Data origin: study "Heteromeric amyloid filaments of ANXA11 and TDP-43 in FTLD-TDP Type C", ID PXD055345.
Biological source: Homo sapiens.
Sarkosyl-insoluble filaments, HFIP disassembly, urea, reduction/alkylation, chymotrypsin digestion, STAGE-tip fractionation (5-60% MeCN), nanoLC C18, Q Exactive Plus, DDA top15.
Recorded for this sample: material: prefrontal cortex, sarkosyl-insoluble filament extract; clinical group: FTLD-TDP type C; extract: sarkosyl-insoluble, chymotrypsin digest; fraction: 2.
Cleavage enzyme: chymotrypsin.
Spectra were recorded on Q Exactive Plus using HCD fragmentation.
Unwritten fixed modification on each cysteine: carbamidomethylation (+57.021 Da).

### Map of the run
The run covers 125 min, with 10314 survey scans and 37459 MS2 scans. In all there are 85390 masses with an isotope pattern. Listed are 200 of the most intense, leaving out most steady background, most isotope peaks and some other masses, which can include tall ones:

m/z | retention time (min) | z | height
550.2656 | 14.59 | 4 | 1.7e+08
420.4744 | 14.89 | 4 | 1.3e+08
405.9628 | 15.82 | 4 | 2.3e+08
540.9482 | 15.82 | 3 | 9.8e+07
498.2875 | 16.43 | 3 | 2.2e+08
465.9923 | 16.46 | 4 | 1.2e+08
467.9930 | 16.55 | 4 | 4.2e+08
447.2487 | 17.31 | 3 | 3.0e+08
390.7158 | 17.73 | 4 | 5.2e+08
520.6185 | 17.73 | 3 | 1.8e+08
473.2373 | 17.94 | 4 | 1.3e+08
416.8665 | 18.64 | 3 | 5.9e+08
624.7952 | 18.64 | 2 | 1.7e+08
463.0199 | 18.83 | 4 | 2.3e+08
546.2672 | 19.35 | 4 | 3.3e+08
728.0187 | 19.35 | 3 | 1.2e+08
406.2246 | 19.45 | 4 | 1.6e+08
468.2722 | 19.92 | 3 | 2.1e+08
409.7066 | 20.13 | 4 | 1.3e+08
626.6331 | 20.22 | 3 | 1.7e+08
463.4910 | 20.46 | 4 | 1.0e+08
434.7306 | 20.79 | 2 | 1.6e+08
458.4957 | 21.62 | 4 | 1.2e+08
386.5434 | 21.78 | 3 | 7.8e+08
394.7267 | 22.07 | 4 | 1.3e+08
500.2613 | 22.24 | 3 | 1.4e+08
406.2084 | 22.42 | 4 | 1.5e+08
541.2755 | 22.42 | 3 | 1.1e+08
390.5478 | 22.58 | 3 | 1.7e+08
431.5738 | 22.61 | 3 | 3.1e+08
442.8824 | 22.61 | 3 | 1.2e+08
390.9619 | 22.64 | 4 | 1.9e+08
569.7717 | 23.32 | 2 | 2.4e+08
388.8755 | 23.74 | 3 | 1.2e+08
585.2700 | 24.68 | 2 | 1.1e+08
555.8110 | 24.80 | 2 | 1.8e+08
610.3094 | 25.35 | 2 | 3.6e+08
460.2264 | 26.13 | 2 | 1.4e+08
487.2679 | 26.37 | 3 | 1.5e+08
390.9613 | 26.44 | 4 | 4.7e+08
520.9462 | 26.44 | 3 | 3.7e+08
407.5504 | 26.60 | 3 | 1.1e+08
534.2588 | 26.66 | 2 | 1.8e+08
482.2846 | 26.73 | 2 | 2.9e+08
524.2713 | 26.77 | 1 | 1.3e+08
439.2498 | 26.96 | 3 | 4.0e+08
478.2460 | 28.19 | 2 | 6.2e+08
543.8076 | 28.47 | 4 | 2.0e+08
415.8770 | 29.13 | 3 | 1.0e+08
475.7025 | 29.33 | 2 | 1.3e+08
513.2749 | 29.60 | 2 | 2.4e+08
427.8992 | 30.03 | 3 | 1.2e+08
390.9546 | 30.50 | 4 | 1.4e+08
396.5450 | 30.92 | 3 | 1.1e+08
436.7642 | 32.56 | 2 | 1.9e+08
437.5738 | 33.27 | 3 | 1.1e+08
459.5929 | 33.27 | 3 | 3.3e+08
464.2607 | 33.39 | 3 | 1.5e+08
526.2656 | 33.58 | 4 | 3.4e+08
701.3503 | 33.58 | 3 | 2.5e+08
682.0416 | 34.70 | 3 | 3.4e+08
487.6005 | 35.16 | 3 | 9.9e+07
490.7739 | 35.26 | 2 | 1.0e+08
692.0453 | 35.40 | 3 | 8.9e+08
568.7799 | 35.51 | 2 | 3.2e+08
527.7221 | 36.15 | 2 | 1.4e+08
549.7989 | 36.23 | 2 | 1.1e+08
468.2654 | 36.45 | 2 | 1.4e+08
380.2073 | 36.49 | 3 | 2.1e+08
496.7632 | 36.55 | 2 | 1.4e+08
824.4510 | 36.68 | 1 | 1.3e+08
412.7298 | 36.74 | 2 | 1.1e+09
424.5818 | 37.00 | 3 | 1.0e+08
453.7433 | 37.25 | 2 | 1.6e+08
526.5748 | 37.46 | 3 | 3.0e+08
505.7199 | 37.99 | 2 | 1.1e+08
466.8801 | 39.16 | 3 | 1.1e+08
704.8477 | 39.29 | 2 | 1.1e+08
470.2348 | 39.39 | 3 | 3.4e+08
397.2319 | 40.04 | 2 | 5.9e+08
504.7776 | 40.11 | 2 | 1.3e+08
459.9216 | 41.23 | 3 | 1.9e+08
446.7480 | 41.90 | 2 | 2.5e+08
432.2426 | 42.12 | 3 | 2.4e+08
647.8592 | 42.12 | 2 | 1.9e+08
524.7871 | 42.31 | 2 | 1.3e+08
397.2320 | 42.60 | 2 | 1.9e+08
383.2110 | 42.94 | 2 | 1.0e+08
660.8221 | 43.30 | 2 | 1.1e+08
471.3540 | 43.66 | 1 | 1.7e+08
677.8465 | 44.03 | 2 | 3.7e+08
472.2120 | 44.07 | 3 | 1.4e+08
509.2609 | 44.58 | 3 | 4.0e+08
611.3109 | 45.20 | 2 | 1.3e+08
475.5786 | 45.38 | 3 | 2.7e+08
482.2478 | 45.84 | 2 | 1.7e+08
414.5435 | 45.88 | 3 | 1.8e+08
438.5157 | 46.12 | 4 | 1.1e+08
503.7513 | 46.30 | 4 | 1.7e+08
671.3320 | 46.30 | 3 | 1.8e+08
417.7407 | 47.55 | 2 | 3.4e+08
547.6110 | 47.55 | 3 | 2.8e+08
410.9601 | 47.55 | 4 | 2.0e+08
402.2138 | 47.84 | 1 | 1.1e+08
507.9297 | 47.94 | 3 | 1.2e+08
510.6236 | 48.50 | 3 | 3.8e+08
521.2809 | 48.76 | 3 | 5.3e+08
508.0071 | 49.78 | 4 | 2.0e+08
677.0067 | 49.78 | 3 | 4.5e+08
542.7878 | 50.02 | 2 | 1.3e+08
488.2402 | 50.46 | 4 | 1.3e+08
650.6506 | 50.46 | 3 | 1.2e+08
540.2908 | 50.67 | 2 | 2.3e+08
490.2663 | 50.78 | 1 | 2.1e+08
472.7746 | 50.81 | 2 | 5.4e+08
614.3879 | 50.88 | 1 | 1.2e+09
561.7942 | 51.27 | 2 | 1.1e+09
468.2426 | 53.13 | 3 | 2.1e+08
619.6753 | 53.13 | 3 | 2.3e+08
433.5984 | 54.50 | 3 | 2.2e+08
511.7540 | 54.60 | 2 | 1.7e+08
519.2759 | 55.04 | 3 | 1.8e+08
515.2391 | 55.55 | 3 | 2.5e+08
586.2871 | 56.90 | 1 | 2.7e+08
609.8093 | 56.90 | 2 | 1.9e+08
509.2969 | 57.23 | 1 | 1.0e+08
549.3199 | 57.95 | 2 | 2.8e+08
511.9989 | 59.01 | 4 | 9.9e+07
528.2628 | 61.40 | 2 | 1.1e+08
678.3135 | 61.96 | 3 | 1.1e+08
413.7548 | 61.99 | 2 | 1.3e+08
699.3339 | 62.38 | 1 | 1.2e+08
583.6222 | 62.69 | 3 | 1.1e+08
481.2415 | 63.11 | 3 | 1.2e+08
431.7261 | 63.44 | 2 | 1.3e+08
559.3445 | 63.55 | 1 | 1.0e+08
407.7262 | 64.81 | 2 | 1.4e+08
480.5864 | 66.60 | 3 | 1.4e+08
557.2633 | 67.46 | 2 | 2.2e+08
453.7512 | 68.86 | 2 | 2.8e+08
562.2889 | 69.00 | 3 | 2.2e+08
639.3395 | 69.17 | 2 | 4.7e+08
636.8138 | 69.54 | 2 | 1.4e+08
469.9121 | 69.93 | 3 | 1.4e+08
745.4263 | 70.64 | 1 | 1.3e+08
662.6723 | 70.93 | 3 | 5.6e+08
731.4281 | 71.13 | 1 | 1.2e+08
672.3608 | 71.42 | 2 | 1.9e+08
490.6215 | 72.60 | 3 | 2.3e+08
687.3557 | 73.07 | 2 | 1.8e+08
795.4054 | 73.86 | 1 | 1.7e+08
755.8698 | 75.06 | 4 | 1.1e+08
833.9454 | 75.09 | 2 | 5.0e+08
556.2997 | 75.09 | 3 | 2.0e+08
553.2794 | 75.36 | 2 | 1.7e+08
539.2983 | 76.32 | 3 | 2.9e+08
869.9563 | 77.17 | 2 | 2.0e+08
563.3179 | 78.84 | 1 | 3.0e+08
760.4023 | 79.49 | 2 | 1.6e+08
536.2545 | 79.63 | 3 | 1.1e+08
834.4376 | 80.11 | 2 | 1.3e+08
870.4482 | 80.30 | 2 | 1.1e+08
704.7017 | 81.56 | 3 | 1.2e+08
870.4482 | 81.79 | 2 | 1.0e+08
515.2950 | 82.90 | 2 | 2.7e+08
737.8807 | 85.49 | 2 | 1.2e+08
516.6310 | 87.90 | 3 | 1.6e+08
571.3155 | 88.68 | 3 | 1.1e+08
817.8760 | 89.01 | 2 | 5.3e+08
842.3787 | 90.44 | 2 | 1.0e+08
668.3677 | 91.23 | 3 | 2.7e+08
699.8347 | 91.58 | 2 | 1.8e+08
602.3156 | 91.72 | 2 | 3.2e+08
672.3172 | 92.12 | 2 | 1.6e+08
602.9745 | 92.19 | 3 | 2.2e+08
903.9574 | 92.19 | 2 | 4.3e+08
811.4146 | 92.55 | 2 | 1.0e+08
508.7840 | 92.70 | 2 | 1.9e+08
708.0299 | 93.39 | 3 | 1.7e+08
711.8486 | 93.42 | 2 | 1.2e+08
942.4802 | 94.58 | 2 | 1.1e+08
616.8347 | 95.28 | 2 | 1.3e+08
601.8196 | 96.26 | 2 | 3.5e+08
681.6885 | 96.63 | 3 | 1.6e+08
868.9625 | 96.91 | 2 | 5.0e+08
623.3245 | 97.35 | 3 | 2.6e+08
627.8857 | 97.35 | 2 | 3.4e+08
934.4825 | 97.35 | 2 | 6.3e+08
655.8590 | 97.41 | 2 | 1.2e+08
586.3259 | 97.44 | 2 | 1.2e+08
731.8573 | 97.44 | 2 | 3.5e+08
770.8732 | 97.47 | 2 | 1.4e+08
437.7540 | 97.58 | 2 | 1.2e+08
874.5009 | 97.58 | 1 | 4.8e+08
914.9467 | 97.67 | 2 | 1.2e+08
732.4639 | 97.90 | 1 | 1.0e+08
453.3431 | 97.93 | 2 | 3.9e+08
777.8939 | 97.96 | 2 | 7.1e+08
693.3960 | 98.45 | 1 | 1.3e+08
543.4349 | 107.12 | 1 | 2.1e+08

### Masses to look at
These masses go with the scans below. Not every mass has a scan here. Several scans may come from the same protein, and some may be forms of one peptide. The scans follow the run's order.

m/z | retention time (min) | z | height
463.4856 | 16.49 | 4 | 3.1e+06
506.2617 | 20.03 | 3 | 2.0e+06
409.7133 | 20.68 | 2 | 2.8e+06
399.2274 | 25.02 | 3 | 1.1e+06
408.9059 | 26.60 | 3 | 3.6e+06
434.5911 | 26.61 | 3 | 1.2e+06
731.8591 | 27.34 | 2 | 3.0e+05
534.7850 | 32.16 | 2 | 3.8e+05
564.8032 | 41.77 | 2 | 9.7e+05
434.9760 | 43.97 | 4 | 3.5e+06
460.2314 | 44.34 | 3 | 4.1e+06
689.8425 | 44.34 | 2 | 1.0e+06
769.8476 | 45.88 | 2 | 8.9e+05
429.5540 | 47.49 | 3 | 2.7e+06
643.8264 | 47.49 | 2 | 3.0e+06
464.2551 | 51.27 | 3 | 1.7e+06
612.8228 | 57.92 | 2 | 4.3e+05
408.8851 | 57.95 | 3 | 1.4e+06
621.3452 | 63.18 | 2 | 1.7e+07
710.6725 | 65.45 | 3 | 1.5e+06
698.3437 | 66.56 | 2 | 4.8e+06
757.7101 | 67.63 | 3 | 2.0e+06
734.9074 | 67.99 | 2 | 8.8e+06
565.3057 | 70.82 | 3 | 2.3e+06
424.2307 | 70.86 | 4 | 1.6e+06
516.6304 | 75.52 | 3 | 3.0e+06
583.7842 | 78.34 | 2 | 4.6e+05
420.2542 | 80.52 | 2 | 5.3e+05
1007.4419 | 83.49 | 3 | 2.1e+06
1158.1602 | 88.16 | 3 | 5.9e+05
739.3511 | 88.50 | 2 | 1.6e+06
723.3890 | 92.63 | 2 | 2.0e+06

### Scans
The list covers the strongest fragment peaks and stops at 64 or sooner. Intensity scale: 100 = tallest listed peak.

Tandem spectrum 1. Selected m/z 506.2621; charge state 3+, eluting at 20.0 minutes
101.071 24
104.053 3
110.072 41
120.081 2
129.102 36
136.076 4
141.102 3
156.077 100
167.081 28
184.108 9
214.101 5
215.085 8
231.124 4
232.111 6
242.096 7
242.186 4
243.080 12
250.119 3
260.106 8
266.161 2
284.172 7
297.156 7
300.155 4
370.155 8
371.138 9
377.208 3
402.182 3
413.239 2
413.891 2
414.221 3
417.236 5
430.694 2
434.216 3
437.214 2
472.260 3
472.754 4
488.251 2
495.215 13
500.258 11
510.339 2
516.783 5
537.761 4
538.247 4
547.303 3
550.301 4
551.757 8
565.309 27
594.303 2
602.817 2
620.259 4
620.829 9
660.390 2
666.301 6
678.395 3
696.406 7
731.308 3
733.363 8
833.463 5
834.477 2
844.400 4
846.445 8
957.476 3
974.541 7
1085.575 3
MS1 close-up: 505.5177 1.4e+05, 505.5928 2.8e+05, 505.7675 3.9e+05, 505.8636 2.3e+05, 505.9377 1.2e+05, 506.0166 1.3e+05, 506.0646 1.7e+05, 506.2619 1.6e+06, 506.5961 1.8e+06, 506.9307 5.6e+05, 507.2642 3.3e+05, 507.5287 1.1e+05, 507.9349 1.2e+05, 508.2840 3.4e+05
Top candidate: QMQPAQHGEIIKH 99%
Fragment matches: a1 = 101.071; M immonium = 104.053; H immonium = 110.072; y1 = 156.077; a2 = 232.111; b2-H2O = 242.096; IK internal = 242.186; b2-NH3 = 243.080; b2 = 260.106; y2-H2O = 266.161; y2 = 284.172; QPA internal = 297.156; GEI internal = 300.155; b3-H2O = 370.155; b3-NH3 = 371.138; y10³⁺ = 377.208; b7-H2O²⁺ = 402.182; GEII internal = 413.239; y7²⁺ = 417.236; b8-H2O²⁺ = 430.694; PAQH internal = 434.216; HGEI internal = 437.214; y8-H2O²⁺ = 472.260; y8-NH3²⁺ = 472.754; b9-H2O²⁺ = 495.215; p-H2O³⁺ = 500.258; y4 = 510.339; y9²⁺ = 516.783; b5-H2O = 538.247; b10-H2O²⁺ = 551.757; y10²⁺ = 565.309; y11-NH3²⁺ = 620.829; b6-H2O = 666.301; y6-H2O = 678.395; y6 = 696.406; y7 = 833.463

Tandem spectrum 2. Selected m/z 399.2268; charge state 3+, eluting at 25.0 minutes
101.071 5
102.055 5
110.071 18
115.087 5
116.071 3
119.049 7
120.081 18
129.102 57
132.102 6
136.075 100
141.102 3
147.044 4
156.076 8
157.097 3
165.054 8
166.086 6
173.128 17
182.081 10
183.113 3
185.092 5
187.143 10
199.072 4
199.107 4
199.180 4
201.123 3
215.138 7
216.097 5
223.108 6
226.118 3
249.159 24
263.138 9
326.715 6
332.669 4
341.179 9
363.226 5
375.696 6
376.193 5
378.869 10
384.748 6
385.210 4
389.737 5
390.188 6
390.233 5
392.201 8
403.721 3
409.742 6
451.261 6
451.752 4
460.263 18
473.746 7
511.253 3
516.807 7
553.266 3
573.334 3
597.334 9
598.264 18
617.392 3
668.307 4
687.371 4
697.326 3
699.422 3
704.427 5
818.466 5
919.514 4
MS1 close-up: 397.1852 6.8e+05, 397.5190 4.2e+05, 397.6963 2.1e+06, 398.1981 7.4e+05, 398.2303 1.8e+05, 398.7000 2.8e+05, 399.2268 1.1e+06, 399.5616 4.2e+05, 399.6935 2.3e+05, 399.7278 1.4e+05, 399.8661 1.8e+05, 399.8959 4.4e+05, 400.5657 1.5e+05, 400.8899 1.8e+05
Top candidate: YLTNSKQTKL 99%
Fragment matches: Q immonium = 101.071; y1 = 132.102; Y immonium = 136.075; a2 = 249.159; y7²⁺ = 409.742; y8-H2O²⁺ = 451.261; y8-NH3²⁺ = 451.752; y8²⁺ = 460.263; y9²⁺ = 516.807; y5 = 617.392; y6 = 704.427; y7 = 818.466; y8 = 919.514

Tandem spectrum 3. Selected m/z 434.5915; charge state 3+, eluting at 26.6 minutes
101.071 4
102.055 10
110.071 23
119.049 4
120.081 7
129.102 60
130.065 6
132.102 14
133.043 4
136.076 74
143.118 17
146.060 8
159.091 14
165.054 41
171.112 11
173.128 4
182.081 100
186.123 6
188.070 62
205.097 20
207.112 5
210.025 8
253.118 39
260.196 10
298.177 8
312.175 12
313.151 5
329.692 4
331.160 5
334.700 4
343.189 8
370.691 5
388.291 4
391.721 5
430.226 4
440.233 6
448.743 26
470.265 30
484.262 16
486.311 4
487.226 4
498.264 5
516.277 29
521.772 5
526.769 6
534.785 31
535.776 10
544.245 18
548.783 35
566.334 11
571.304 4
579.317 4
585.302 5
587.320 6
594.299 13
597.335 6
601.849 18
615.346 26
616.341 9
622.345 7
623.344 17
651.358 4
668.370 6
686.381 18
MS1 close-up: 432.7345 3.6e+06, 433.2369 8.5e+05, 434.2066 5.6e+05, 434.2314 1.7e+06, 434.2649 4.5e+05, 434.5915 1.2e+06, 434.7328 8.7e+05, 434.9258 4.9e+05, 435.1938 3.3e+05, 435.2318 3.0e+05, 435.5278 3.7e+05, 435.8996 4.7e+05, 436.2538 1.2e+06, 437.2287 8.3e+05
Top candidate: VACKNIEVKKL 90%
Fragment matches: E immonium = 102.055; y1 = 132.102; C(cam) immonium = 133.043; a2 = 143.118; b2 = 171.112; y2 = 260.196; y3 = 388.291; y8²⁺ = 486.311; y9²⁺ = 566.334; y10²⁺ = 601.849

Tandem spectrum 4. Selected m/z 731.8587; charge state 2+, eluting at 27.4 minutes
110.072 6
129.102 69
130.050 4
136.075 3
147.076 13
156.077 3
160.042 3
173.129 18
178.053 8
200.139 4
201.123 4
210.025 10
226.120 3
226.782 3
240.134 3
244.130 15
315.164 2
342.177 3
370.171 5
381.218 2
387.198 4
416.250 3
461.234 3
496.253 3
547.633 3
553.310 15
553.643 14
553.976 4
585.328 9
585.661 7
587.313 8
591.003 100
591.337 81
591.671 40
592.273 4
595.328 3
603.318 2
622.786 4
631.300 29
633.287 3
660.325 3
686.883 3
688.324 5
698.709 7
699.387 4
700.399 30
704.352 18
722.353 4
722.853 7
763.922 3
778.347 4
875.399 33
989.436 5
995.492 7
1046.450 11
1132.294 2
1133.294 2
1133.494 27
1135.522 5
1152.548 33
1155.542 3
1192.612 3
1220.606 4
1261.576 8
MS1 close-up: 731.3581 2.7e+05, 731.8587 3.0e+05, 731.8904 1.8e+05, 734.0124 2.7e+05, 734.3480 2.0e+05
Top candidate: SIKSGNPGESSRGW at M+1 99%
Fragment matches: a2 = 173.129; b2 = 201.123; KSGN internal = 387.198; b4 = 416.250; b6 = 587.313; y12-NH3²⁺ = 622.786; y12²⁺ = 631.300; p-H2O²⁺ = 722.353; p-H2O²⁺ iso1 = 722.853; y7 = 778.347; y8 = 875.399; y9 = 989.436; y11 = 1133.494

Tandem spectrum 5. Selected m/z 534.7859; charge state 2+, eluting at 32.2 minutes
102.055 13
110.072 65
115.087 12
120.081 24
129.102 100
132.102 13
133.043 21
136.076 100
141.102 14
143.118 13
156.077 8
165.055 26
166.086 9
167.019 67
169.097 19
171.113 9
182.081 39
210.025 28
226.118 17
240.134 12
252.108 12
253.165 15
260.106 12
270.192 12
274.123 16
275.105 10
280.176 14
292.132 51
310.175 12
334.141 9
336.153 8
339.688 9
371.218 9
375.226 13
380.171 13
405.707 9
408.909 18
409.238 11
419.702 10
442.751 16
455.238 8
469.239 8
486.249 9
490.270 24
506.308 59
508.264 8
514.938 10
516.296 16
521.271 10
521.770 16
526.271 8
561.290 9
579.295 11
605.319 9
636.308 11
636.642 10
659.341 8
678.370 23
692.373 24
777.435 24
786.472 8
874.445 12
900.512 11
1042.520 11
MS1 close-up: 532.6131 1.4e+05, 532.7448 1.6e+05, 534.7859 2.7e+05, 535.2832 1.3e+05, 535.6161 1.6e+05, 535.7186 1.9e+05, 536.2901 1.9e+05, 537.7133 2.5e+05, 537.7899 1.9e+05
Top candidate: GGHQKAVVCL 99%
Fragment matches: H immonium = 110.072; y1 = 132.102; C(cam) immonium = 133.043; b3 = 252.108; y2-H2O = 274.123; y2 = 292.132; b7²⁺ = 339.688; b4 = 380.171; y7²⁺ = 409.238; b9²⁺ = 469.239; y4 = 490.270; b5 = 508.264; p-NH3²⁺ = 526.271; b6-H2O = 561.290; b6 = 579.295; b7 = 678.370; b8 = 777.435

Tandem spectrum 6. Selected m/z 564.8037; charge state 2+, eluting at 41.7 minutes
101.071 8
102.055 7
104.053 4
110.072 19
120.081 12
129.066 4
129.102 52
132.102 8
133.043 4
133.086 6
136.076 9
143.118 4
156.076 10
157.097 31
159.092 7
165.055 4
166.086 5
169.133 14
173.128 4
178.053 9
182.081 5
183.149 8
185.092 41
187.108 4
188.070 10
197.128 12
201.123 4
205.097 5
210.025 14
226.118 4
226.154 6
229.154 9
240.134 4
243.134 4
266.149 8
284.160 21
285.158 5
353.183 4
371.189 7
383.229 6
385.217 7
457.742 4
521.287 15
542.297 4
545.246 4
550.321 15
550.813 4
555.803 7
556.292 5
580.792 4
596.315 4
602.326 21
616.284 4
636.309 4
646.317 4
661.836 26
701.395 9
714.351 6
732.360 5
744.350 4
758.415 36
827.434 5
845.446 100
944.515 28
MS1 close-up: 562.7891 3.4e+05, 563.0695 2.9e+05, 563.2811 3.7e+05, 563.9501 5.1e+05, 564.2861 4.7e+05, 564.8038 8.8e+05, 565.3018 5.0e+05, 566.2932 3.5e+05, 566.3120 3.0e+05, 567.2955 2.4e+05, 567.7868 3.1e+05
Top candidate: SPVSGVGRQEL 99%
Fragment matches: Q immonium = 101.071; E immonium = 102.055; y1 = 132.102; a2 = 157.097; PV-CO internal = 169.133; b2 = 185.092; VS internal = 187.108; PV internal = 197.128; y2-H2O = 243.134; b3-H2O = 266.149; b3 = 284.160; b4-H2O = 353.183; b4 = 371.189; y10²⁺ = 521.287; p-H2O²⁺ = 555.803; p-NH3²⁺ = 556.292; y5 = 602.326; y6 = 701.395; y7 = 758.415; y8-H2O = 827.434; y8 = 845.446; y9 = 944.515

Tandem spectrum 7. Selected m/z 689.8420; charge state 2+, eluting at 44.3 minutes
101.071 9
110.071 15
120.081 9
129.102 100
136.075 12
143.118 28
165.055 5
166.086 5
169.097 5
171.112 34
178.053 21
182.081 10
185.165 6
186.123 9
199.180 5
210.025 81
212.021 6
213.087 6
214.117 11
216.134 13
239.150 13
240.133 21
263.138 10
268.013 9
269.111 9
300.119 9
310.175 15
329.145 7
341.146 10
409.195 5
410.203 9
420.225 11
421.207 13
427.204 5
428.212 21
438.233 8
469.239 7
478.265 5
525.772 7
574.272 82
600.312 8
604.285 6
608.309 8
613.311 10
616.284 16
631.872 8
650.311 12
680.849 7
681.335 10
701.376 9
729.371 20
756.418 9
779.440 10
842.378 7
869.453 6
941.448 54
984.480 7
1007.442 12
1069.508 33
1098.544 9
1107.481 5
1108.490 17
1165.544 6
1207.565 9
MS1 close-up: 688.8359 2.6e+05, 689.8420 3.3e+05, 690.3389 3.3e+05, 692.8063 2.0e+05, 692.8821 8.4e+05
Top candidate: VNDMRIPDQKY 99%
Fragment matches: Q immonium = 101.071; Y immonium = 136.075; y1 = 182.081; a2 = 186.123; b2 = 214.117; y2 = 310.175; b3 = 329.145; PDQ internal = 341.146; y3-H2O = 420.225; y3-NH3 = 421.207; y3 = 438.233; PDQK internal = 469.239; y8²⁺ = 525.772; y9-H2O²⁺ = 574.272; b5 = 616.284; y5 = 650.311; p-NH3²⁺ = 681.335; a6 = 701.376; b6 = 729.371; b8 = 941.448; b9 = 1069.508

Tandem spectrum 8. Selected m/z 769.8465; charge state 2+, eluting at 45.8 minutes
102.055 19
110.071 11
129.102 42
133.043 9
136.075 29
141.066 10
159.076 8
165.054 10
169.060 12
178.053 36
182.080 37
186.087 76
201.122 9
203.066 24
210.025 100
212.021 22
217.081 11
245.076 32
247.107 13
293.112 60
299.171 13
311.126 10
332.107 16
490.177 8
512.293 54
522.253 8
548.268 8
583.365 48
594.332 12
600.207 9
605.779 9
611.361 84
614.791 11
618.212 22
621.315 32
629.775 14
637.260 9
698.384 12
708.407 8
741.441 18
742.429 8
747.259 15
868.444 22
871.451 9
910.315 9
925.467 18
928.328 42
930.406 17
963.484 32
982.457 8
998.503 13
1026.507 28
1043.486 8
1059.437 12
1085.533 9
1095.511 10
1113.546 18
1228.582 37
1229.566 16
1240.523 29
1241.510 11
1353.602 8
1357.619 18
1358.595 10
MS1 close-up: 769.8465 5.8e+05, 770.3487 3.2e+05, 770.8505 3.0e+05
Top candidate: ANLGRVPCGTSDEY 99%
Fragment matches: E immonium = 102.055; C(cam) immonium = 133.043; Y immonium = 136.075; GT-H2O internal = 141.066; GT internal = 159.076; b2-NH3 = 169.060; y1 = 182.080; b2 = 186.087; SD internal = 203.066; DE-CO internal = 217.081; DE internal = 245.076; y2-H2O = 293.112; b3 = 299.171; y2 = 311.126; SDE internal = 332.107; b5 = 512.293; b11-H2O²⁺ = 548.268; a6 = 583.365; b6-NH3 = 594.332; b12-H2O²⁺ = 605.779; b6 = 611.361; b12²⁺ = 614.791; b7 = 708.407; b8 = 868.444; y8-H2O = 910.315; b9 = 925.467; y8 = 928.328; b10 = 1026.507; b11 = 1113.546; b12 = 1228.582; y11 = 1240.523; y12 = 1353.602; b13 = 1357.619

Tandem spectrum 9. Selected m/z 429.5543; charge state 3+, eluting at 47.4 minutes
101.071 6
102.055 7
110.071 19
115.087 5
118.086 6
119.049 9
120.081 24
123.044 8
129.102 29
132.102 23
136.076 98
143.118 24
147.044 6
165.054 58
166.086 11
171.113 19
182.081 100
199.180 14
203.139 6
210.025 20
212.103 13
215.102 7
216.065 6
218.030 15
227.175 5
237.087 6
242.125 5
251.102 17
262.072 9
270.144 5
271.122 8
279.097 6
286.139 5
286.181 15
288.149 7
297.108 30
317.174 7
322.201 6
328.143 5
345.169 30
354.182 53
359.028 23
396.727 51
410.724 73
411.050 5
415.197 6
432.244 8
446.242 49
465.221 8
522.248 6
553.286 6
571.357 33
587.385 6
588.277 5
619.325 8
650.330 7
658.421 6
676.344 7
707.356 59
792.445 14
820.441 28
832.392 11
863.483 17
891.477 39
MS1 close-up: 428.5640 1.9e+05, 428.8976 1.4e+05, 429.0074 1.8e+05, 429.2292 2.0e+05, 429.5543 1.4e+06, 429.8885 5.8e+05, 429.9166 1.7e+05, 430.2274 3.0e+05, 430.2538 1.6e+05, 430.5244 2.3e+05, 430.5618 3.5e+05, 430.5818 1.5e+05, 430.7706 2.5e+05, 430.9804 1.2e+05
Top candidate: HRVAGEGLAVDY 99%
Fragment matches: E immonium = 102.055; H immonium = 110.071; Y immonium = 136.076; VA-CO internal = 143.118; VA internal = 171.113; y1 = 182.081; VD internal = 215.102; y2-H2O = 279.097; AVD internal = 286.139; y2 = 297.108; b7²⁺ = 354.182; b8²⁺ = 410.724; b9²⁺ = 446.242; b11²⁺ = 553.286; b6 = 650.330; b7 = 707.356; a8 = 792.445; b8 = 820.441; a9 = 863.483; b9 = 891.477

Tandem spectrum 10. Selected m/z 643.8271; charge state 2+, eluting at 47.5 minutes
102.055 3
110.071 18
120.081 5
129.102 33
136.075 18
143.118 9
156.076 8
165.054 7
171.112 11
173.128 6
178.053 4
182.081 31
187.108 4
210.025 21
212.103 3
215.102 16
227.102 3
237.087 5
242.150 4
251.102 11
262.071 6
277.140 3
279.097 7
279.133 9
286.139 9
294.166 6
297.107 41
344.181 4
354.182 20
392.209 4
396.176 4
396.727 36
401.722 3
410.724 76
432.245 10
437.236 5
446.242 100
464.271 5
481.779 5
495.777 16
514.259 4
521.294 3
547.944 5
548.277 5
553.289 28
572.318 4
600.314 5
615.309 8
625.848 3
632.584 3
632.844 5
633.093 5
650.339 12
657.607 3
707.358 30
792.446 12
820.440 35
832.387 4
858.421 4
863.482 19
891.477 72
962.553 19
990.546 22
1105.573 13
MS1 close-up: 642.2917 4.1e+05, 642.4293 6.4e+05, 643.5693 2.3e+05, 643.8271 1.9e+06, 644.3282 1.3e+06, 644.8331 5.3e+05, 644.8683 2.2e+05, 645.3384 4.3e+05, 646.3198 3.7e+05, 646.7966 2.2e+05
The same neutral mass as scan 9, at another charge and at about the same time. Recurring here: that scan's b7²⁺, b8, b8²⁺, b9, b9²⁺, b11²⁺, y1 and y2.
Top candidate: HRVAGEGLAVDY 99%
Fragment matches: E immonium = 102.055; H immonium = 110.071; Y immonium = 136.075; VA-CO internal = 143.118; VA internal = 171.112; y1 = 182.081; VD-CO internal = 187.108; VD internal = 215.102; GLA internal = 242.150; b2-NH3 = 277.140; y2-H2O = 279.097; AVD internal = 286.139; b2 = 294.166; y2 = 297.107; b7²⁺ = 354.182; y3 = 396.176; b8-H2O²⁺ = 401.722; b8²⁺ = 410.724; b9-H2O²⁺ = 437.236; b9²⁺ = 446.242; b4 = 464.271; b10²⁺ = 495.777; b5 = 521.294; b11²⁺ = 553.289; b6 = 650.339; b7 = 707.358; a8 = 792.446; b8 = 820.440; a9 = 863.482; b9 = 891.477; a10 = 962.553; b10 = 990.546; b11 = 1105.573

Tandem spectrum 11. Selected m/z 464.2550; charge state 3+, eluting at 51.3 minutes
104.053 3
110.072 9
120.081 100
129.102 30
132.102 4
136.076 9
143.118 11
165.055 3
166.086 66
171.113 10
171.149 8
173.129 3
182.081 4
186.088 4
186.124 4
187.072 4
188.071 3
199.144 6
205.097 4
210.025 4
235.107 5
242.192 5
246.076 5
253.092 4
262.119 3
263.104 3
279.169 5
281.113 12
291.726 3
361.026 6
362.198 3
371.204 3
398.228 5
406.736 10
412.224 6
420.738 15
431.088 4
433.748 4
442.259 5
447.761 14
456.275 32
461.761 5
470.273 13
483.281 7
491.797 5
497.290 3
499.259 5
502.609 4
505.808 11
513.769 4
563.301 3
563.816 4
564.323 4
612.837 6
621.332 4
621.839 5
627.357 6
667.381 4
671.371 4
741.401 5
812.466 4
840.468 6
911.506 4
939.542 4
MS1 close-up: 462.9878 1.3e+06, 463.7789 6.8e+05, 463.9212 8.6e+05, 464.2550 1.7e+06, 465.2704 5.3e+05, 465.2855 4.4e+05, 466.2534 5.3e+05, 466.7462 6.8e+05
Top candidate: VRENKNVVVADF at M+1 99%
Fragment matches: b2-NH3²⁺ = 120.081; VA-CO internal = 143.118; y1 = 166.086; VA internal = 171.113; VV-CO internal = 171.149; AD internal = 187.072; VV internal = 199.144; y2-H2O = 263.104; y2 = 281.113; b6-H2O²⁺ = 362.198; b6²⁺ = 371.204; b7-NH3²⁺ = 412.224; b7²⁺ = 420.738; b8-NH3²⁺ = 461.761; b8²⁺ = 470.273; b4 = 499.259; b11²⁺ = 612.837; b5 = 627.357; b6 = 741.401; b7 = 840.468; b8 = 939.542

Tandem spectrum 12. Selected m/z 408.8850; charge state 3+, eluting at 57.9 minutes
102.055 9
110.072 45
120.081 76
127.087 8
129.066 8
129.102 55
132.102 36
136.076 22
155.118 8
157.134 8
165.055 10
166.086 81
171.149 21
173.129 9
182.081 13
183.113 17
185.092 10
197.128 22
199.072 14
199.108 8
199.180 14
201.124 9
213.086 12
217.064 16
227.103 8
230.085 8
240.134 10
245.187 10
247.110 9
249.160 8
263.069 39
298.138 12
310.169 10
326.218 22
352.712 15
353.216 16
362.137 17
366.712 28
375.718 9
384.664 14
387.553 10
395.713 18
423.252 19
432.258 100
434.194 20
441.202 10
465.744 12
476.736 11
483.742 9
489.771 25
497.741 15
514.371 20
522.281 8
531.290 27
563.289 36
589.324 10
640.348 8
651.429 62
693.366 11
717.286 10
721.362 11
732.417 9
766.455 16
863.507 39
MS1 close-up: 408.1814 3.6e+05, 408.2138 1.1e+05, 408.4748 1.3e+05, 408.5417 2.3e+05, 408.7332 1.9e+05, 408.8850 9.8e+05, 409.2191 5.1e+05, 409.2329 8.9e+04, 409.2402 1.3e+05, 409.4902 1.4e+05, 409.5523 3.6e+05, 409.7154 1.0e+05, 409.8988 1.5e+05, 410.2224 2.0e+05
Top candidate: VM(ox)DPDHRLLL 99%
Fragment matches: H immonium = 110.072; y1 = 132.102; b2-CH4SO = 183.113; y2 = 245.187; b2 = 247.110; b3-CH4SO = 298.138; y5²⁺ = 326.218; b3 = 362.137; p-CH4SO³⁺ = 387.553; y7-H2O²⁺ = 423.252; y7²⁺ = 432.258; b7²⁺ = 434.194; y8²⁺ = 489.771; y4 = 514.371; DHRL internal = 522.281; y9-CH4SO²⁺ = 531.290; y9²⁺ = 563.289; y5 = 651.429; PDHRLL internal = 732.417; y6 = 766.455; y7 = 863.507

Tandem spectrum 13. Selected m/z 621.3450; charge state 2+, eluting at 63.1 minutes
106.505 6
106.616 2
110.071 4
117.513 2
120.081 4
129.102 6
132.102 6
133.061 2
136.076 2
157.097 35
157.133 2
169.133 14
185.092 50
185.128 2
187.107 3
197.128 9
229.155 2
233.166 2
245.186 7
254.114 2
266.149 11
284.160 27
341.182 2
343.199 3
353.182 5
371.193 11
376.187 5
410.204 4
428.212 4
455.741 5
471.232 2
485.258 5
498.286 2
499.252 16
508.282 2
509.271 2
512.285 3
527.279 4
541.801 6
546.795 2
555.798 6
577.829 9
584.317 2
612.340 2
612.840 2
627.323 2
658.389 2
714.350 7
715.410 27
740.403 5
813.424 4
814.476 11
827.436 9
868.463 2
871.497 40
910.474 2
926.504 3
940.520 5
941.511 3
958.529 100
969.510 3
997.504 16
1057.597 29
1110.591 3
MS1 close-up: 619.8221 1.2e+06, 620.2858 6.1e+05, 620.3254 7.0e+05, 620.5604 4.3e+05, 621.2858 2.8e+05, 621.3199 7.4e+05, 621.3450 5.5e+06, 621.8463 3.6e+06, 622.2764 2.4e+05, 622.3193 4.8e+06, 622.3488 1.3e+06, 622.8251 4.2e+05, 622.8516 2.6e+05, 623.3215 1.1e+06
Compared with scan 6, the neutral mass is about 113.08 Da heavier. The peaks in common include that scan's b2, b3, b4 and y1. Moved by the same mass: that scan's y5 to 715.410 (y6 here), y6 to 814.476 (y7 here), y7 to 871.497 (y8 here), y8 to 958.529 (y9 here), y9 to 1057.597 (y10 here).
Top candidate: SPVSGVGRQELL 99%
Fragment matches: y1 = 132.102; a2 = 157.097; PV-CO internal = 169.133; b2 = 185.092; VS internal = 187.107; PV internal = 197.128; y2 = 245.186; b3-H2O = 266.149; b3 = 284.160; PVSG internal = 341.182; a4 = 343.199; b4-H2O = 353.182; b4 = 371.193; b5-H2O = 410.204; b5 = 428.212; GRQE internal = 471.232; y4-NH3 = 485.258; b10²⁺ = 499.252; b6-H2O = 509.271; b6 = 527.279; b11-H2O²⁺ = 546.795; b11²⁺ = 555.798; y11²⁺ = 577.829; p-H2O²⁺ = 612.340; p-H2O²⁺ iso1 = 612.840; y5 = 658.389; y6 = 715.410; b8 = 740.403; y7 = 814.476; b9 = 868.463; y8 = 871.497; y9-H2O = 940.520; y9-NH3 = 941.511; y9 = 958.529; a10 = 969.510; b10 = 997.504; y10 = 1057.597; b11 = 1110.591

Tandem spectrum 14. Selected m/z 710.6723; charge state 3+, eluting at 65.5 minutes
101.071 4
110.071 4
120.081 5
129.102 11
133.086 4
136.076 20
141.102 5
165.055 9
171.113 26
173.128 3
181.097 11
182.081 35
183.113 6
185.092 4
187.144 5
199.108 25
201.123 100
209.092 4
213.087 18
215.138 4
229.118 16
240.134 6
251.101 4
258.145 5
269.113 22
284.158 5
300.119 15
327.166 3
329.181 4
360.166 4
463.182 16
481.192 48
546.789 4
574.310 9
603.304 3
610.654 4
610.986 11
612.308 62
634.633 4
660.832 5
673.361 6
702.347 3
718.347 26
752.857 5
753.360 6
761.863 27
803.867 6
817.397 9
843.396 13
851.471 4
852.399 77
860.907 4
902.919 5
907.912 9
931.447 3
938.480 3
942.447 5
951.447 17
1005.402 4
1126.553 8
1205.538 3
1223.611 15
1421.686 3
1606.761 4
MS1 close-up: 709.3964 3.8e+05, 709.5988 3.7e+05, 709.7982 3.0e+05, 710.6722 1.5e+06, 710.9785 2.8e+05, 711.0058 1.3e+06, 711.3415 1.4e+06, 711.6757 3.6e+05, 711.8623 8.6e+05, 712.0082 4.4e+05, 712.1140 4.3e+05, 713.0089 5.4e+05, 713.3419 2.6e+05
Top candidate: DLPTPPGEKKDVSGPMPDSY 90%
Fragment matches: Y immonium = 136.076; PT-CO internal = 171.113; PT-H2O internal = 181.097; y1 = 182.081; PD-CO internal = 185.092; PT internal = 199.108; a2 = 201.123; PD internal = 213.087; b2 = 229.118; EK-H2O internal = 240.134; y2-H2O = 251.101; EK internal = 258.145; y2 = 269.113; PDS internal = 300.119; y4-H2O = 463.182; y4 = 481.192; y18³⁺ = 634.633; y15²⁺ = 803.867; y16-H2O²⁺ = 843.396; y16²⁺ = 852.399; y17²⁺ = 902.919; b18²⁺ = 931.447; y18-H2O²⁺ = 942.447; y18²⁺ = 951.447

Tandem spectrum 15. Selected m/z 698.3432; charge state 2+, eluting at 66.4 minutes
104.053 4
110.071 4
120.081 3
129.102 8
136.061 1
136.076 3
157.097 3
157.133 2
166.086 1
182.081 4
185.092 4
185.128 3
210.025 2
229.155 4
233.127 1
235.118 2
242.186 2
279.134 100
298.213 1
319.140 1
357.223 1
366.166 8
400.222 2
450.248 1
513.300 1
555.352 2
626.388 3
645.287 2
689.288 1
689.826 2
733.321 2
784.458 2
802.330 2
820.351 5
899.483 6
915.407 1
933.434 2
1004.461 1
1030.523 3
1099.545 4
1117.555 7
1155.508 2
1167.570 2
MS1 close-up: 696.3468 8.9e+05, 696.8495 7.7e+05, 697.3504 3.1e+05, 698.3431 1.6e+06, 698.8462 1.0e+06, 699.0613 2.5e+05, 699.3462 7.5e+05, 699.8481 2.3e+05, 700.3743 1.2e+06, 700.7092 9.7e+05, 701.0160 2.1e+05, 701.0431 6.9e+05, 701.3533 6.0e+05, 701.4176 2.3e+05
Top candidate: LAIKEAASDMSPY 99%
Fragment matches: M immonium = 104.053; Y immonium = 136.076; SP-CO internal = 157.097; a2 = 157.133; y1 = 182.081; SP internal = 185.092; b2 = 185.128; IK internal = 242.186; y2 = 279.134; b3 = 298.213; y3 = 366.166; KEAA internal = 400.222; b9²⁺ = 450.248; b5 = 555.352; b6 = 626.388; p-NH3²⁺ = 689.826; b8 = 784.458; b9 = 899.483; b10 = 1030.523; b11-H2O = 1099.545; b11 = 1117.555

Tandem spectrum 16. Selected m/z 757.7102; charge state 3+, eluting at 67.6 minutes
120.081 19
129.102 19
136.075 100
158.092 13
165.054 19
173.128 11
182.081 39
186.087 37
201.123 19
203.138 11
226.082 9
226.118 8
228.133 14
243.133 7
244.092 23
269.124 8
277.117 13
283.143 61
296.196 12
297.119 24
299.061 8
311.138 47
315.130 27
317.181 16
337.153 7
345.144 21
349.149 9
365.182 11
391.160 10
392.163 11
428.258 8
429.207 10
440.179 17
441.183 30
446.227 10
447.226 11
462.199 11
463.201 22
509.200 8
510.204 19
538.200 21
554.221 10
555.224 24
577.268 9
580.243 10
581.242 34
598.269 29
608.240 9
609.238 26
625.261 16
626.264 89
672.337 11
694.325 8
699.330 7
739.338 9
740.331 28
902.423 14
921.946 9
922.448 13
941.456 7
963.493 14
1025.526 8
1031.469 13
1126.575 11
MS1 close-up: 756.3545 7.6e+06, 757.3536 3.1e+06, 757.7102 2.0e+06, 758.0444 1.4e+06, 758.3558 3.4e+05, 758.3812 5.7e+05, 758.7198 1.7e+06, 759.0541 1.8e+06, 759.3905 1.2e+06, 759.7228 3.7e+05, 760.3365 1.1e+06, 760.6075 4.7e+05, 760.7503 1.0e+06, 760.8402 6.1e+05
Top candidate: LSINPQKDETLETEKAQYY at M+1 99%
Fragment matches: Y immonium = 136.075; a2 = 173.128; y1 = 182.081; b2 = 201.123; b3-H2O = 296.196; y2 = 345.144; y5 = 672.337; PQKDET internal = 699.330; y7 = 902.423; y15²⁺ = 921.946; y15²⁺ iso1 = 922.448; b17²⁺ = 963.493; b9 = 1025.526; y8 = 1031.469; b10 = 1126.575

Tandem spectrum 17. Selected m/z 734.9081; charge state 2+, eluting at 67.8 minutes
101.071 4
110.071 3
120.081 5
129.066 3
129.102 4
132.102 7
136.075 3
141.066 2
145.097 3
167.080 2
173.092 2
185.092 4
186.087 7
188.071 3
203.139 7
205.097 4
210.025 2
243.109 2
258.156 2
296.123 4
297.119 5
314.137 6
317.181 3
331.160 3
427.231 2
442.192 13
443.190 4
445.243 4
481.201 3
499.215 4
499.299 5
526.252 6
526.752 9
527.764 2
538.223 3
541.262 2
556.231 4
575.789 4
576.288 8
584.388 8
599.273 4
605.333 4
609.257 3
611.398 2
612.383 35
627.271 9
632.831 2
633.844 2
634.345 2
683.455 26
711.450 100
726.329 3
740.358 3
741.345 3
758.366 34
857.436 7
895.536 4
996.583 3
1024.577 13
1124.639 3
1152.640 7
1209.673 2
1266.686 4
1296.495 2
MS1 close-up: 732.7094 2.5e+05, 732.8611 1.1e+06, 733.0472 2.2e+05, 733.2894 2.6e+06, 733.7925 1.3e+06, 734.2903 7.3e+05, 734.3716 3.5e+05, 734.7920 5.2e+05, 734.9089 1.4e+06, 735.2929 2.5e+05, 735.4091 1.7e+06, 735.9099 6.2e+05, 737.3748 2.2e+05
Top candidate: TRQLIVPSEQGGAL 99%
Fragment matches: Q immonium = 101.071; GA internal = 129.066; y1 = 132.102; PS-H2O internal = 167.080; PS internal = 185.092; QG internal = 186.087; y2 = 203.139; QGG internal = 243.109; b2 = 258.156; PSE-H2O internal = 296.123; PSE internal = 314.137; y4 = 317.181; PSEQ internal = 442.192; y5 = 445.243; PSEQG internal = 499.215; b4 = 499.299; a5 = 584.388; b11²⁺ = 605.333; b5 = 612.383; b12²⁺ = 633.844; b12²⁺ iso1 = 634.345; a6 = 683.455; b6 = 711.450; y8-H2O = 740.358; y8-NH3 = 741.345; y8 = 758.366; y9 = 857.436; b8 = 895.536; a9 = 996.583; b9 = 1024.577; a10 = 1124.639; b10 = 1152.640; b12 = 1266.686

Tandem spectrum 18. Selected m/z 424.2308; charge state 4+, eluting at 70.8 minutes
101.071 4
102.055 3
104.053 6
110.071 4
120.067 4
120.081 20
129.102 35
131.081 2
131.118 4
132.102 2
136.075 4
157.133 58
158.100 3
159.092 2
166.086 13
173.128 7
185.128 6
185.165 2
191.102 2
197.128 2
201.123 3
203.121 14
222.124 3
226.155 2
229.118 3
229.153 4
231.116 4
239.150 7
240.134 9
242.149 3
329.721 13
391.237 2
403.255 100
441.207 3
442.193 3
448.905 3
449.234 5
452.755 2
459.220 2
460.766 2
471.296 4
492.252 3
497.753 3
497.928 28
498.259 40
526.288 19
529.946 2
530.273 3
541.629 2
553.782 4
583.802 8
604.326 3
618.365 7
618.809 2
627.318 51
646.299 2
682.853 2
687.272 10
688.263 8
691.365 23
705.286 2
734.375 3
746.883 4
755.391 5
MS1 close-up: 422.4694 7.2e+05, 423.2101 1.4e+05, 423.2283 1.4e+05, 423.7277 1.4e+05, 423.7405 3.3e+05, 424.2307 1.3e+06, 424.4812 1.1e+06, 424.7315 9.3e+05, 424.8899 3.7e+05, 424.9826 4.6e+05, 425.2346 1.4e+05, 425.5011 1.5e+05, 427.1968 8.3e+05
Top candidate: AIQKSDMDLRRTLF 99%
Fragment matches: Q immonium = 101.071; M immonium = 104.053; F immonium = 120.081; a2 = 157.133; y1 = 166.086; b2 = 185.128; DL-CO internal = 201.123; DL internal = 229.118; IQ internal = 242.149; y6²⁺ = 403.255; QKSD internal = 459.220; y7²⁺ = 460.766; y8²⁺ = 526.288; y13³⁺ = 541.629; y9²⁺ = 583.802; y10-NH3²⁺ = 618.809; y10²⁺ = 627.318; y11-NH3²⁺ = 682.853; y11²⁺ = 691.365; y12-NH3²⁺ = 746.883; y12²⁺ = 755.391

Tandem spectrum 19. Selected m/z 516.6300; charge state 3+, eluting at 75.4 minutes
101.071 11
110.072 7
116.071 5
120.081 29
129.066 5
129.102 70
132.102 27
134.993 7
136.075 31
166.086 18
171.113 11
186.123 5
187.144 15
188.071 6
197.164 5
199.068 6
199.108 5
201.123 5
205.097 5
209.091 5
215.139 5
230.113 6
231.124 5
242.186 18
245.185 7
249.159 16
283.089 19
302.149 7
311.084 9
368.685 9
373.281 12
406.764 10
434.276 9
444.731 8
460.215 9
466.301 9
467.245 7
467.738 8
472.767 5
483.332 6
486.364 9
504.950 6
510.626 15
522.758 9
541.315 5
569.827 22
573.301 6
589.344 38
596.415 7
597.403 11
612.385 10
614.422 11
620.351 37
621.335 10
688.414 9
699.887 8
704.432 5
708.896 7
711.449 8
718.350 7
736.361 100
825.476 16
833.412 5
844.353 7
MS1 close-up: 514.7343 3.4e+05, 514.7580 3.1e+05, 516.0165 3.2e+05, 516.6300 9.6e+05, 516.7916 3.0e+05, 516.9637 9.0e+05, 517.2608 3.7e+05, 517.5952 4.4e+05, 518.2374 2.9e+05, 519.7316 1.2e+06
Top candidate: YIRSTDPTQIKIL 99%
Fragment matches: Q immonium = 101.071; y1 = 132.102; Y immonium = 136.075; y3²⁺ = 187.144; y2 = 245.185; a2 = 249.159; b6²⁺ = 368.685; y3 = 373.281; y7²⁺ = 406.764; RSTD internal = 460.215; b8²⁺ = 467.738; QIKI internal = 483.332; y4 = 486.364; p-H2O³⁺ = 510.626; b9-H2O²⁺ = 522.758; y5 = 614.422; b5 = 621.335; b12-H2O²⁺ = 699.887; b12²⁺ = 708.896; b6-H2O = 718.350; b6 = 736.361; b7 = 833.412

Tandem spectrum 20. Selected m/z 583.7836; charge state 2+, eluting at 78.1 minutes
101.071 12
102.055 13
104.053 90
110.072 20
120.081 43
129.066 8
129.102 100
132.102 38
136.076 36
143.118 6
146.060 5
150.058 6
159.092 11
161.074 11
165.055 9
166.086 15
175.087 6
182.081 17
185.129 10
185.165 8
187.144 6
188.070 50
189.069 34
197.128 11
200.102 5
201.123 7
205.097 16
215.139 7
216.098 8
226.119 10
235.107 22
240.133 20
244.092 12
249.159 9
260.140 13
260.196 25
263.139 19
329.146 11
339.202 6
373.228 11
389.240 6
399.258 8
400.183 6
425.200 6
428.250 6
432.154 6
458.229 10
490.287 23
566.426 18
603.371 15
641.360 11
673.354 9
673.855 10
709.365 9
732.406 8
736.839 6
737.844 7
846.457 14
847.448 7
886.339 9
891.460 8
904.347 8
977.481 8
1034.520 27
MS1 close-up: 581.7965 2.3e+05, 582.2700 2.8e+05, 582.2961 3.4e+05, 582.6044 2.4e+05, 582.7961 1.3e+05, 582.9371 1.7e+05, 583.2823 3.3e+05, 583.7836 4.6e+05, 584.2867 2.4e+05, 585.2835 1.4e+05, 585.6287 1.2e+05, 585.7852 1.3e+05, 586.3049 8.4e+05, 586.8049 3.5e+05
Top candidate: MGMNEITEKL at M+1 99%
Fragment matches: E immonium = 102.055; M immonium = 104.053; y1 = 132.102; a2 = 161.074; b2 = 189.069; y2 = 260.196; y3 = 389.240; GMNE internal = 432.154; y4 = 490.287; y5 = 603.371; y7 = 846.457; y9 = 1034.520

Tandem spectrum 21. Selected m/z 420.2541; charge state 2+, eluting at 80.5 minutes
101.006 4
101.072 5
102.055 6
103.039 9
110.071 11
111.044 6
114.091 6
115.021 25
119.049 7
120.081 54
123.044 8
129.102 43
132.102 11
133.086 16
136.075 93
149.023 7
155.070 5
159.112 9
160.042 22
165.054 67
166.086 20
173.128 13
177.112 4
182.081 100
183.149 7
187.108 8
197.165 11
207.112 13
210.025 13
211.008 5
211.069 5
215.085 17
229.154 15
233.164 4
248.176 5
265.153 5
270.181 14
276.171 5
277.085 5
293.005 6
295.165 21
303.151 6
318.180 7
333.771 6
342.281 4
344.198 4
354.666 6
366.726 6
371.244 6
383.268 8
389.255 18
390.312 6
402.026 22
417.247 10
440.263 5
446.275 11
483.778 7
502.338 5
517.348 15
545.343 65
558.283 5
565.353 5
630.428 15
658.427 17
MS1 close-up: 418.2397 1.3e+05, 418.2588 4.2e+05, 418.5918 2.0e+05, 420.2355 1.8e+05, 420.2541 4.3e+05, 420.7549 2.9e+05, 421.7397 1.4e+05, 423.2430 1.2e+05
Top candidate: KFIGVLY 99%
Fragment matches: F immonium = 120.081; Y immonium = 136.075; y1 = 182.081; a2 = 248.176; IGV internal = 270.181; b2 = 276.171; y2 = 295.165; FIG internal = 318.180; b3-H2O = 371.244; b3 = 389.255; FIGV internal = 417.247; b4 = 446.275; a5 = 517.348; b5 = 545.343; a6 = 630.428; b6 = 658.427

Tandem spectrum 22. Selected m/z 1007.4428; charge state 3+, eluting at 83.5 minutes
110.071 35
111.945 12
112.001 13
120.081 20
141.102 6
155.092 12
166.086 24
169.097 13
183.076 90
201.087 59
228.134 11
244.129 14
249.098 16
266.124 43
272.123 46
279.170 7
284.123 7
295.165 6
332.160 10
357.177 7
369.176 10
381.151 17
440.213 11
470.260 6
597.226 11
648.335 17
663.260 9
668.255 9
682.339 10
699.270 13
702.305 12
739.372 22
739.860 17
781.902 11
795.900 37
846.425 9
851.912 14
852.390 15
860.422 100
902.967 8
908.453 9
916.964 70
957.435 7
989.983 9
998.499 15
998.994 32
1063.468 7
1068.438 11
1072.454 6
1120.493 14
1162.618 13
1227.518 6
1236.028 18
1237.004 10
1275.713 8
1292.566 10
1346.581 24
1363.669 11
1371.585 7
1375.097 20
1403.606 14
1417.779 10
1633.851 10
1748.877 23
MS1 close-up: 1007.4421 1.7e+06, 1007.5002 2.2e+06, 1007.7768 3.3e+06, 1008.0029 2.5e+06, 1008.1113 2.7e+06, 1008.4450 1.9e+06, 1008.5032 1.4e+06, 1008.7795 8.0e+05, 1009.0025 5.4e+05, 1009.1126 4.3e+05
Top candidate: (ac)-SAAPAYSEDKGGSAGPGEPEYGHDPASGGIF 90%
Fragment matches: H immonium = 110.071; F immonium = 120.081; y1 = 166.086; b2-H2O = 183.076; b2 = 201.087; GGI internal = 228.134; a3 = 244.129; b3 = 272.123; y2 = 279.170; PGE internal = 284.123; PAY internal = 332.160; b4 = 369.176; b5 = 440.213; y7 = 648.335; PAYSED internal = 663.260; PEYGHD internal = 699.270; y10 = 957.435; y11 = 1120.493; b29²⁺ = 1371.585; y28²⁺ = 1375.097
Probably co-isolated: HQDSEAAINRQINLELY (2+), giving b2 = 266.124; y2 = 295.165; b3 = 381.151; b5 = 597.226; y9 = 1162.618; b12 = 1363.669; y12 = 1417.779; y14 = 1633.851; y15 = 1748.877

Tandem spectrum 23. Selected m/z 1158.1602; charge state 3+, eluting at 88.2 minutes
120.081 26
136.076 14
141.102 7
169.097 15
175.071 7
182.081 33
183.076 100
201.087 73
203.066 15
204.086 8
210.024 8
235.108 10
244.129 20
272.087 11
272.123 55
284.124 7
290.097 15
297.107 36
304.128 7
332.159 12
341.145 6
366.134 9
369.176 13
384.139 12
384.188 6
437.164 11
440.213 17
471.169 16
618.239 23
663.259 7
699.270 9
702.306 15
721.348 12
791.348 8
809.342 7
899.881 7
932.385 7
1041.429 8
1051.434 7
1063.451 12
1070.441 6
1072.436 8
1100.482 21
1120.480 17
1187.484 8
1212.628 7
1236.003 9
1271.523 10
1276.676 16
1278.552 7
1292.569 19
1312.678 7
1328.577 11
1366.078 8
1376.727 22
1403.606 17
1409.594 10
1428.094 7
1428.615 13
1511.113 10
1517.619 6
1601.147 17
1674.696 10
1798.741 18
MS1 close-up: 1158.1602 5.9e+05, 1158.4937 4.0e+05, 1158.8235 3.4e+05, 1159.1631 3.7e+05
Against scan 22, the neutral mass is about 452.15 Da heavier. Shared peaks include scan 22's b2, b3, b4 and b5. Shifted by that mass: scan 22's y1 to 618.239 (y5 here), y7 to 1100.482 (y11 here), y10 to 1409.594 (y14 here).
Top candidate: (ac)-SAAPAYSEDKGGSAGPGEPEYGHDPASGGIFSSDY 90%
Fragment matches: F immonium = 120.081; Y immonium = 136.076; AP-CO internal = 141.102; AP internal = 169.097; SS internal = 175.071; y1 = 182.081; b2-H2O = 183.076; b2 = 201.087; SD internal = 203.066; AY internal = 235.108; a3 = 244.129; SSD-H2O internal = 272.087; b3 = 272.123; PGE internal = 284.124; SSD internal = 290.097; y2 = 297.107; PAY internal = 332.159; GPGE internal = 341.145; y3-H2O = 366.134; b4 = 369.176; y3 = 384.139; FSSD internal = 437.164; b5 = 440.213; y4 = 471.169; y5 = 618.239; PAYSED internal = 663.259; PEYGHD internal = 699.270; y17²⁺ = 899.881; y9 = 932.385; y20²⁺ = 1041.429; y11 = 1100.482; b23-H2O²⁺ = 1120.480; y14 = 1409.594; b18 = 1674.696; y17 = 1798.741

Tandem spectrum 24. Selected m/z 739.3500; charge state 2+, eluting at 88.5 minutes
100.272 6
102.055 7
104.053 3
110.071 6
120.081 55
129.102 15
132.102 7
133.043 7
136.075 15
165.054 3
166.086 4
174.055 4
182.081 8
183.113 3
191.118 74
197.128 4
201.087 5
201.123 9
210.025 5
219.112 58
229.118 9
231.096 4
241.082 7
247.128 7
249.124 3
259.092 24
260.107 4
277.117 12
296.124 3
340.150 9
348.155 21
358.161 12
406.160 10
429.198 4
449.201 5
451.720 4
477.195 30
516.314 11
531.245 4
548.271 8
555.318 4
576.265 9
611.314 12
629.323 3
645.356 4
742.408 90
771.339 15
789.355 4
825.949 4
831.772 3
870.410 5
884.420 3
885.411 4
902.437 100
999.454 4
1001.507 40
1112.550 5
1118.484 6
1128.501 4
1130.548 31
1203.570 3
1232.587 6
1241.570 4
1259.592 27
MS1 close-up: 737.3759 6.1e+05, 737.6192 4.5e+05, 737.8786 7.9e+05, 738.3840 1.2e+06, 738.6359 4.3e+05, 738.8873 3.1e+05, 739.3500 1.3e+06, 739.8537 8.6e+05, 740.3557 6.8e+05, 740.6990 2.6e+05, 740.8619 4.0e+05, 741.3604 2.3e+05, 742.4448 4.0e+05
Top candidate: AFEEVCPERIDL 99%
Fragment matches: E immonium = 102.055; F immonium = 120.081; y1 = 132.102; C(cam) immonium = 133.043; a2 = 191.118; b2 = 219.112; y2-H2O = 229.118; EE-CO internal = 231.096; EE-H2O internal = 241.082; y2 = 247.128; FE-CO internal = 249.124; EE internal = 259.092; VC internal = 260.107; FE internal = 277.117; EEV-H2O internal = 340.150; b3 = 348.155; EEV internal = 358.161; FEE internal = 406.160; a4 = 449.201; y7²⁺ = 451.720; b4 = 477.195; y4 = 516.314; a5 = 548.271; b5 = 576.265; PERID internal = 611.314; y5 = 645.356; y6 = 742.408; y7-H2O = 884.420; y7-NH3 = 885.411; y7 = 902.437; y8 = 1001.507; b9 = 1118.484; y9 = 1130.548; y10-H2O = 1241.570; y10 = 1259.592

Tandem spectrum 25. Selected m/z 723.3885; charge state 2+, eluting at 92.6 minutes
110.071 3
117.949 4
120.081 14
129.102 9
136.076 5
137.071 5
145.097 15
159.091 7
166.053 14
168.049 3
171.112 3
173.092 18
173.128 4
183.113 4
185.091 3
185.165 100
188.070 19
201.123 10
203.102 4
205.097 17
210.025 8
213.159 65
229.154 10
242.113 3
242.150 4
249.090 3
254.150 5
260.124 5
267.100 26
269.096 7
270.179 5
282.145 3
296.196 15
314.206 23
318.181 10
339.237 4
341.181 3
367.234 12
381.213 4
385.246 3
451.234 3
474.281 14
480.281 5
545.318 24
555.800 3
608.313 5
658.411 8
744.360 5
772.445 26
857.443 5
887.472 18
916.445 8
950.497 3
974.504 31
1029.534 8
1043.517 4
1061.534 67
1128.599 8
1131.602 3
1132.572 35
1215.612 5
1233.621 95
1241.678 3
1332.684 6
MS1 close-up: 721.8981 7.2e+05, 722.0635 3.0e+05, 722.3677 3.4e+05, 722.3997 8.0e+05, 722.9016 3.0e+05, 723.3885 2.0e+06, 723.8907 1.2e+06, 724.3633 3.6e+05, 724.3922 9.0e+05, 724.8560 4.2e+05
Top candidate: IVTASSDNLARLW 99%
Fragment matches: TA-CO internal = 145.097; W immonium = 159.091; TA internal = 173.092; VT-CO internal = 173.128; VT-H2O internal = 183.113; a2 = 185.165; VT internal = 201.123; y1 = 205.097; b2 = 213.159; TAS-H2O internal = 242.113; TAS internal = 260.124; b3-H2O = 296.196; b3 = 314.206; y2 = 318.181; b4-H2O = 367.234; b4 = 385.246; y3 = 474.281; y4 = 545.318; b11-H2O²⁺ = 555.800; y11-H2O²⁺ = 608.313; y6 = 772.445; y7 = 887.472; y8 = 974.504; y9-H2O = 1043.517; y9 = 1061.534; b11 = 1128.599; y10 = 1132.572; y11-H2O = 1215.612; y11 = 1233.621; b12 = 1241.678; y12 = 1332.684

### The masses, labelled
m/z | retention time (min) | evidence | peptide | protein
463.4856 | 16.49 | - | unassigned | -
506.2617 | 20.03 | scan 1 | QMQPAQHGEIIKH | AP3B2 (or a close relative)
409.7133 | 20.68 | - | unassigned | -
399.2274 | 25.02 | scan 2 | YLTNSKQTKL | AP3B2 (or a close relative)
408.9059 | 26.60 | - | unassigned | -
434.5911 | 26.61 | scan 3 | VACKNIEVKKL | AP3B2
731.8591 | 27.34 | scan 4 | SIKSGNPGESSRGW at M+1 | MLST8
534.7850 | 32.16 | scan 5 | GGHQKAVVCL | MLST8
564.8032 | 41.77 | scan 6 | SPVSGVGRQEL | AP3B2
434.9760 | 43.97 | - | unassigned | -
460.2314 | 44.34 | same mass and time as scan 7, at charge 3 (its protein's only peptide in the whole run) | VNDMRIPDQKY | CEP170B (rests on one peptide)
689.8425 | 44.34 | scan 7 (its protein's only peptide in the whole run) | VNDMRIPDQKY | CEP170B (rests on one peptide)
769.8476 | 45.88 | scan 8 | ANLGRVPCGTSDEY | AP3B2
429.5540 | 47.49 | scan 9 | HRVAGEGLAVDY | AP3B2
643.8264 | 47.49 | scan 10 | HRVAGEGLAVDY | AP3B2
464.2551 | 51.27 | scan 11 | VRENKNVVVADF at M+1 | LIMK1
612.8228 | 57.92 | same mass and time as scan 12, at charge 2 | VM(ox)DPDHRLLL | AP3B2
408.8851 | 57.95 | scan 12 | VM(ox)DPDHRLLL | AP3B2
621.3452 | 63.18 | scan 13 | SPVSGVGRQELL | AP3B2
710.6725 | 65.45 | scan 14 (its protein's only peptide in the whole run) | DLPTPPGEKKDVSGPMPDSY | VARS1 (rests on one peptide)
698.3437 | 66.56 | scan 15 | LAIKEAASDMSPY | AP3B2
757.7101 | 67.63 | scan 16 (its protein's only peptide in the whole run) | LSINPQKDETLETEKAQYY at M+1 | ACTR1A (rests on one peptide)
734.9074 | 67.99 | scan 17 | TRQLIVPSEQGGAL | AP3B2
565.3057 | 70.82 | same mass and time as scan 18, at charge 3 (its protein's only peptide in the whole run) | AIQKSDMDLRRTLF | ACTR1A (rests on one peptide)
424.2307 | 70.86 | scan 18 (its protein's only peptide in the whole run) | AIQKSDMDLRRTLF | ACTR1A (rests on one peptide)
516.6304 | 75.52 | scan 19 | YIRSTDPTQIKIL | AP3B2
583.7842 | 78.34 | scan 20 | MGMNEITEKL at M+1 | AP3B2
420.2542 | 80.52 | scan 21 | KFIGVLY | LIMK1 (or a close relative)
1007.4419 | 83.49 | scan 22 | (ac)-SAAPAYSEDKGGSAGPGEPEYGHDPASGGIF | AP3B2
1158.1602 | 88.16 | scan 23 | (ac)-SAAPAYSEDKGGSAGPGEPEYGHDPASGGIFSSDY | AP3B2
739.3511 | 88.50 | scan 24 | AFEEVCPERIDL | AP3B2
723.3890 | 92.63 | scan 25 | IVTASSDNLARLW | MLST8

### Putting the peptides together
- Scans 1, 2, 3, 6, 8, 9, 10, 12, 13, 15, 17, 19, 20, 22, 23 and 24: 15 peptides of AP-3 complex subunit beta-2 (AP3B2, Q13367). These scans cover residues 2-36, 82-92, 148-160, 205-216, 297-306, 381-393, 475-487, 549-558, 582-595, 852-875, 990-999 and 1019-1032 of its 1082 residues. 2 of the peptides could also come from a close relative.
- Scans 4, 5 and 25: 3 peptides of Target of rapamycin complex subunit LST8 (MLST8, Q9BVC4). These scans cover residues 259-272, 285-297 and 309-318 of its 326 residues.
- Scans 11 and 21: 2 peptides of LIM domain kinase 1 (LIMK1, P53667). These scans cover residues 398-404 and 468-479 of its 647 residues. 1 of the peptides could also come from a close relative.
- Scans 16 and 18: 2 peptides of Alpha-centractin (ACTR1A, P61163). These scans cover residues 224-242 and 282-295 of its 376 residues.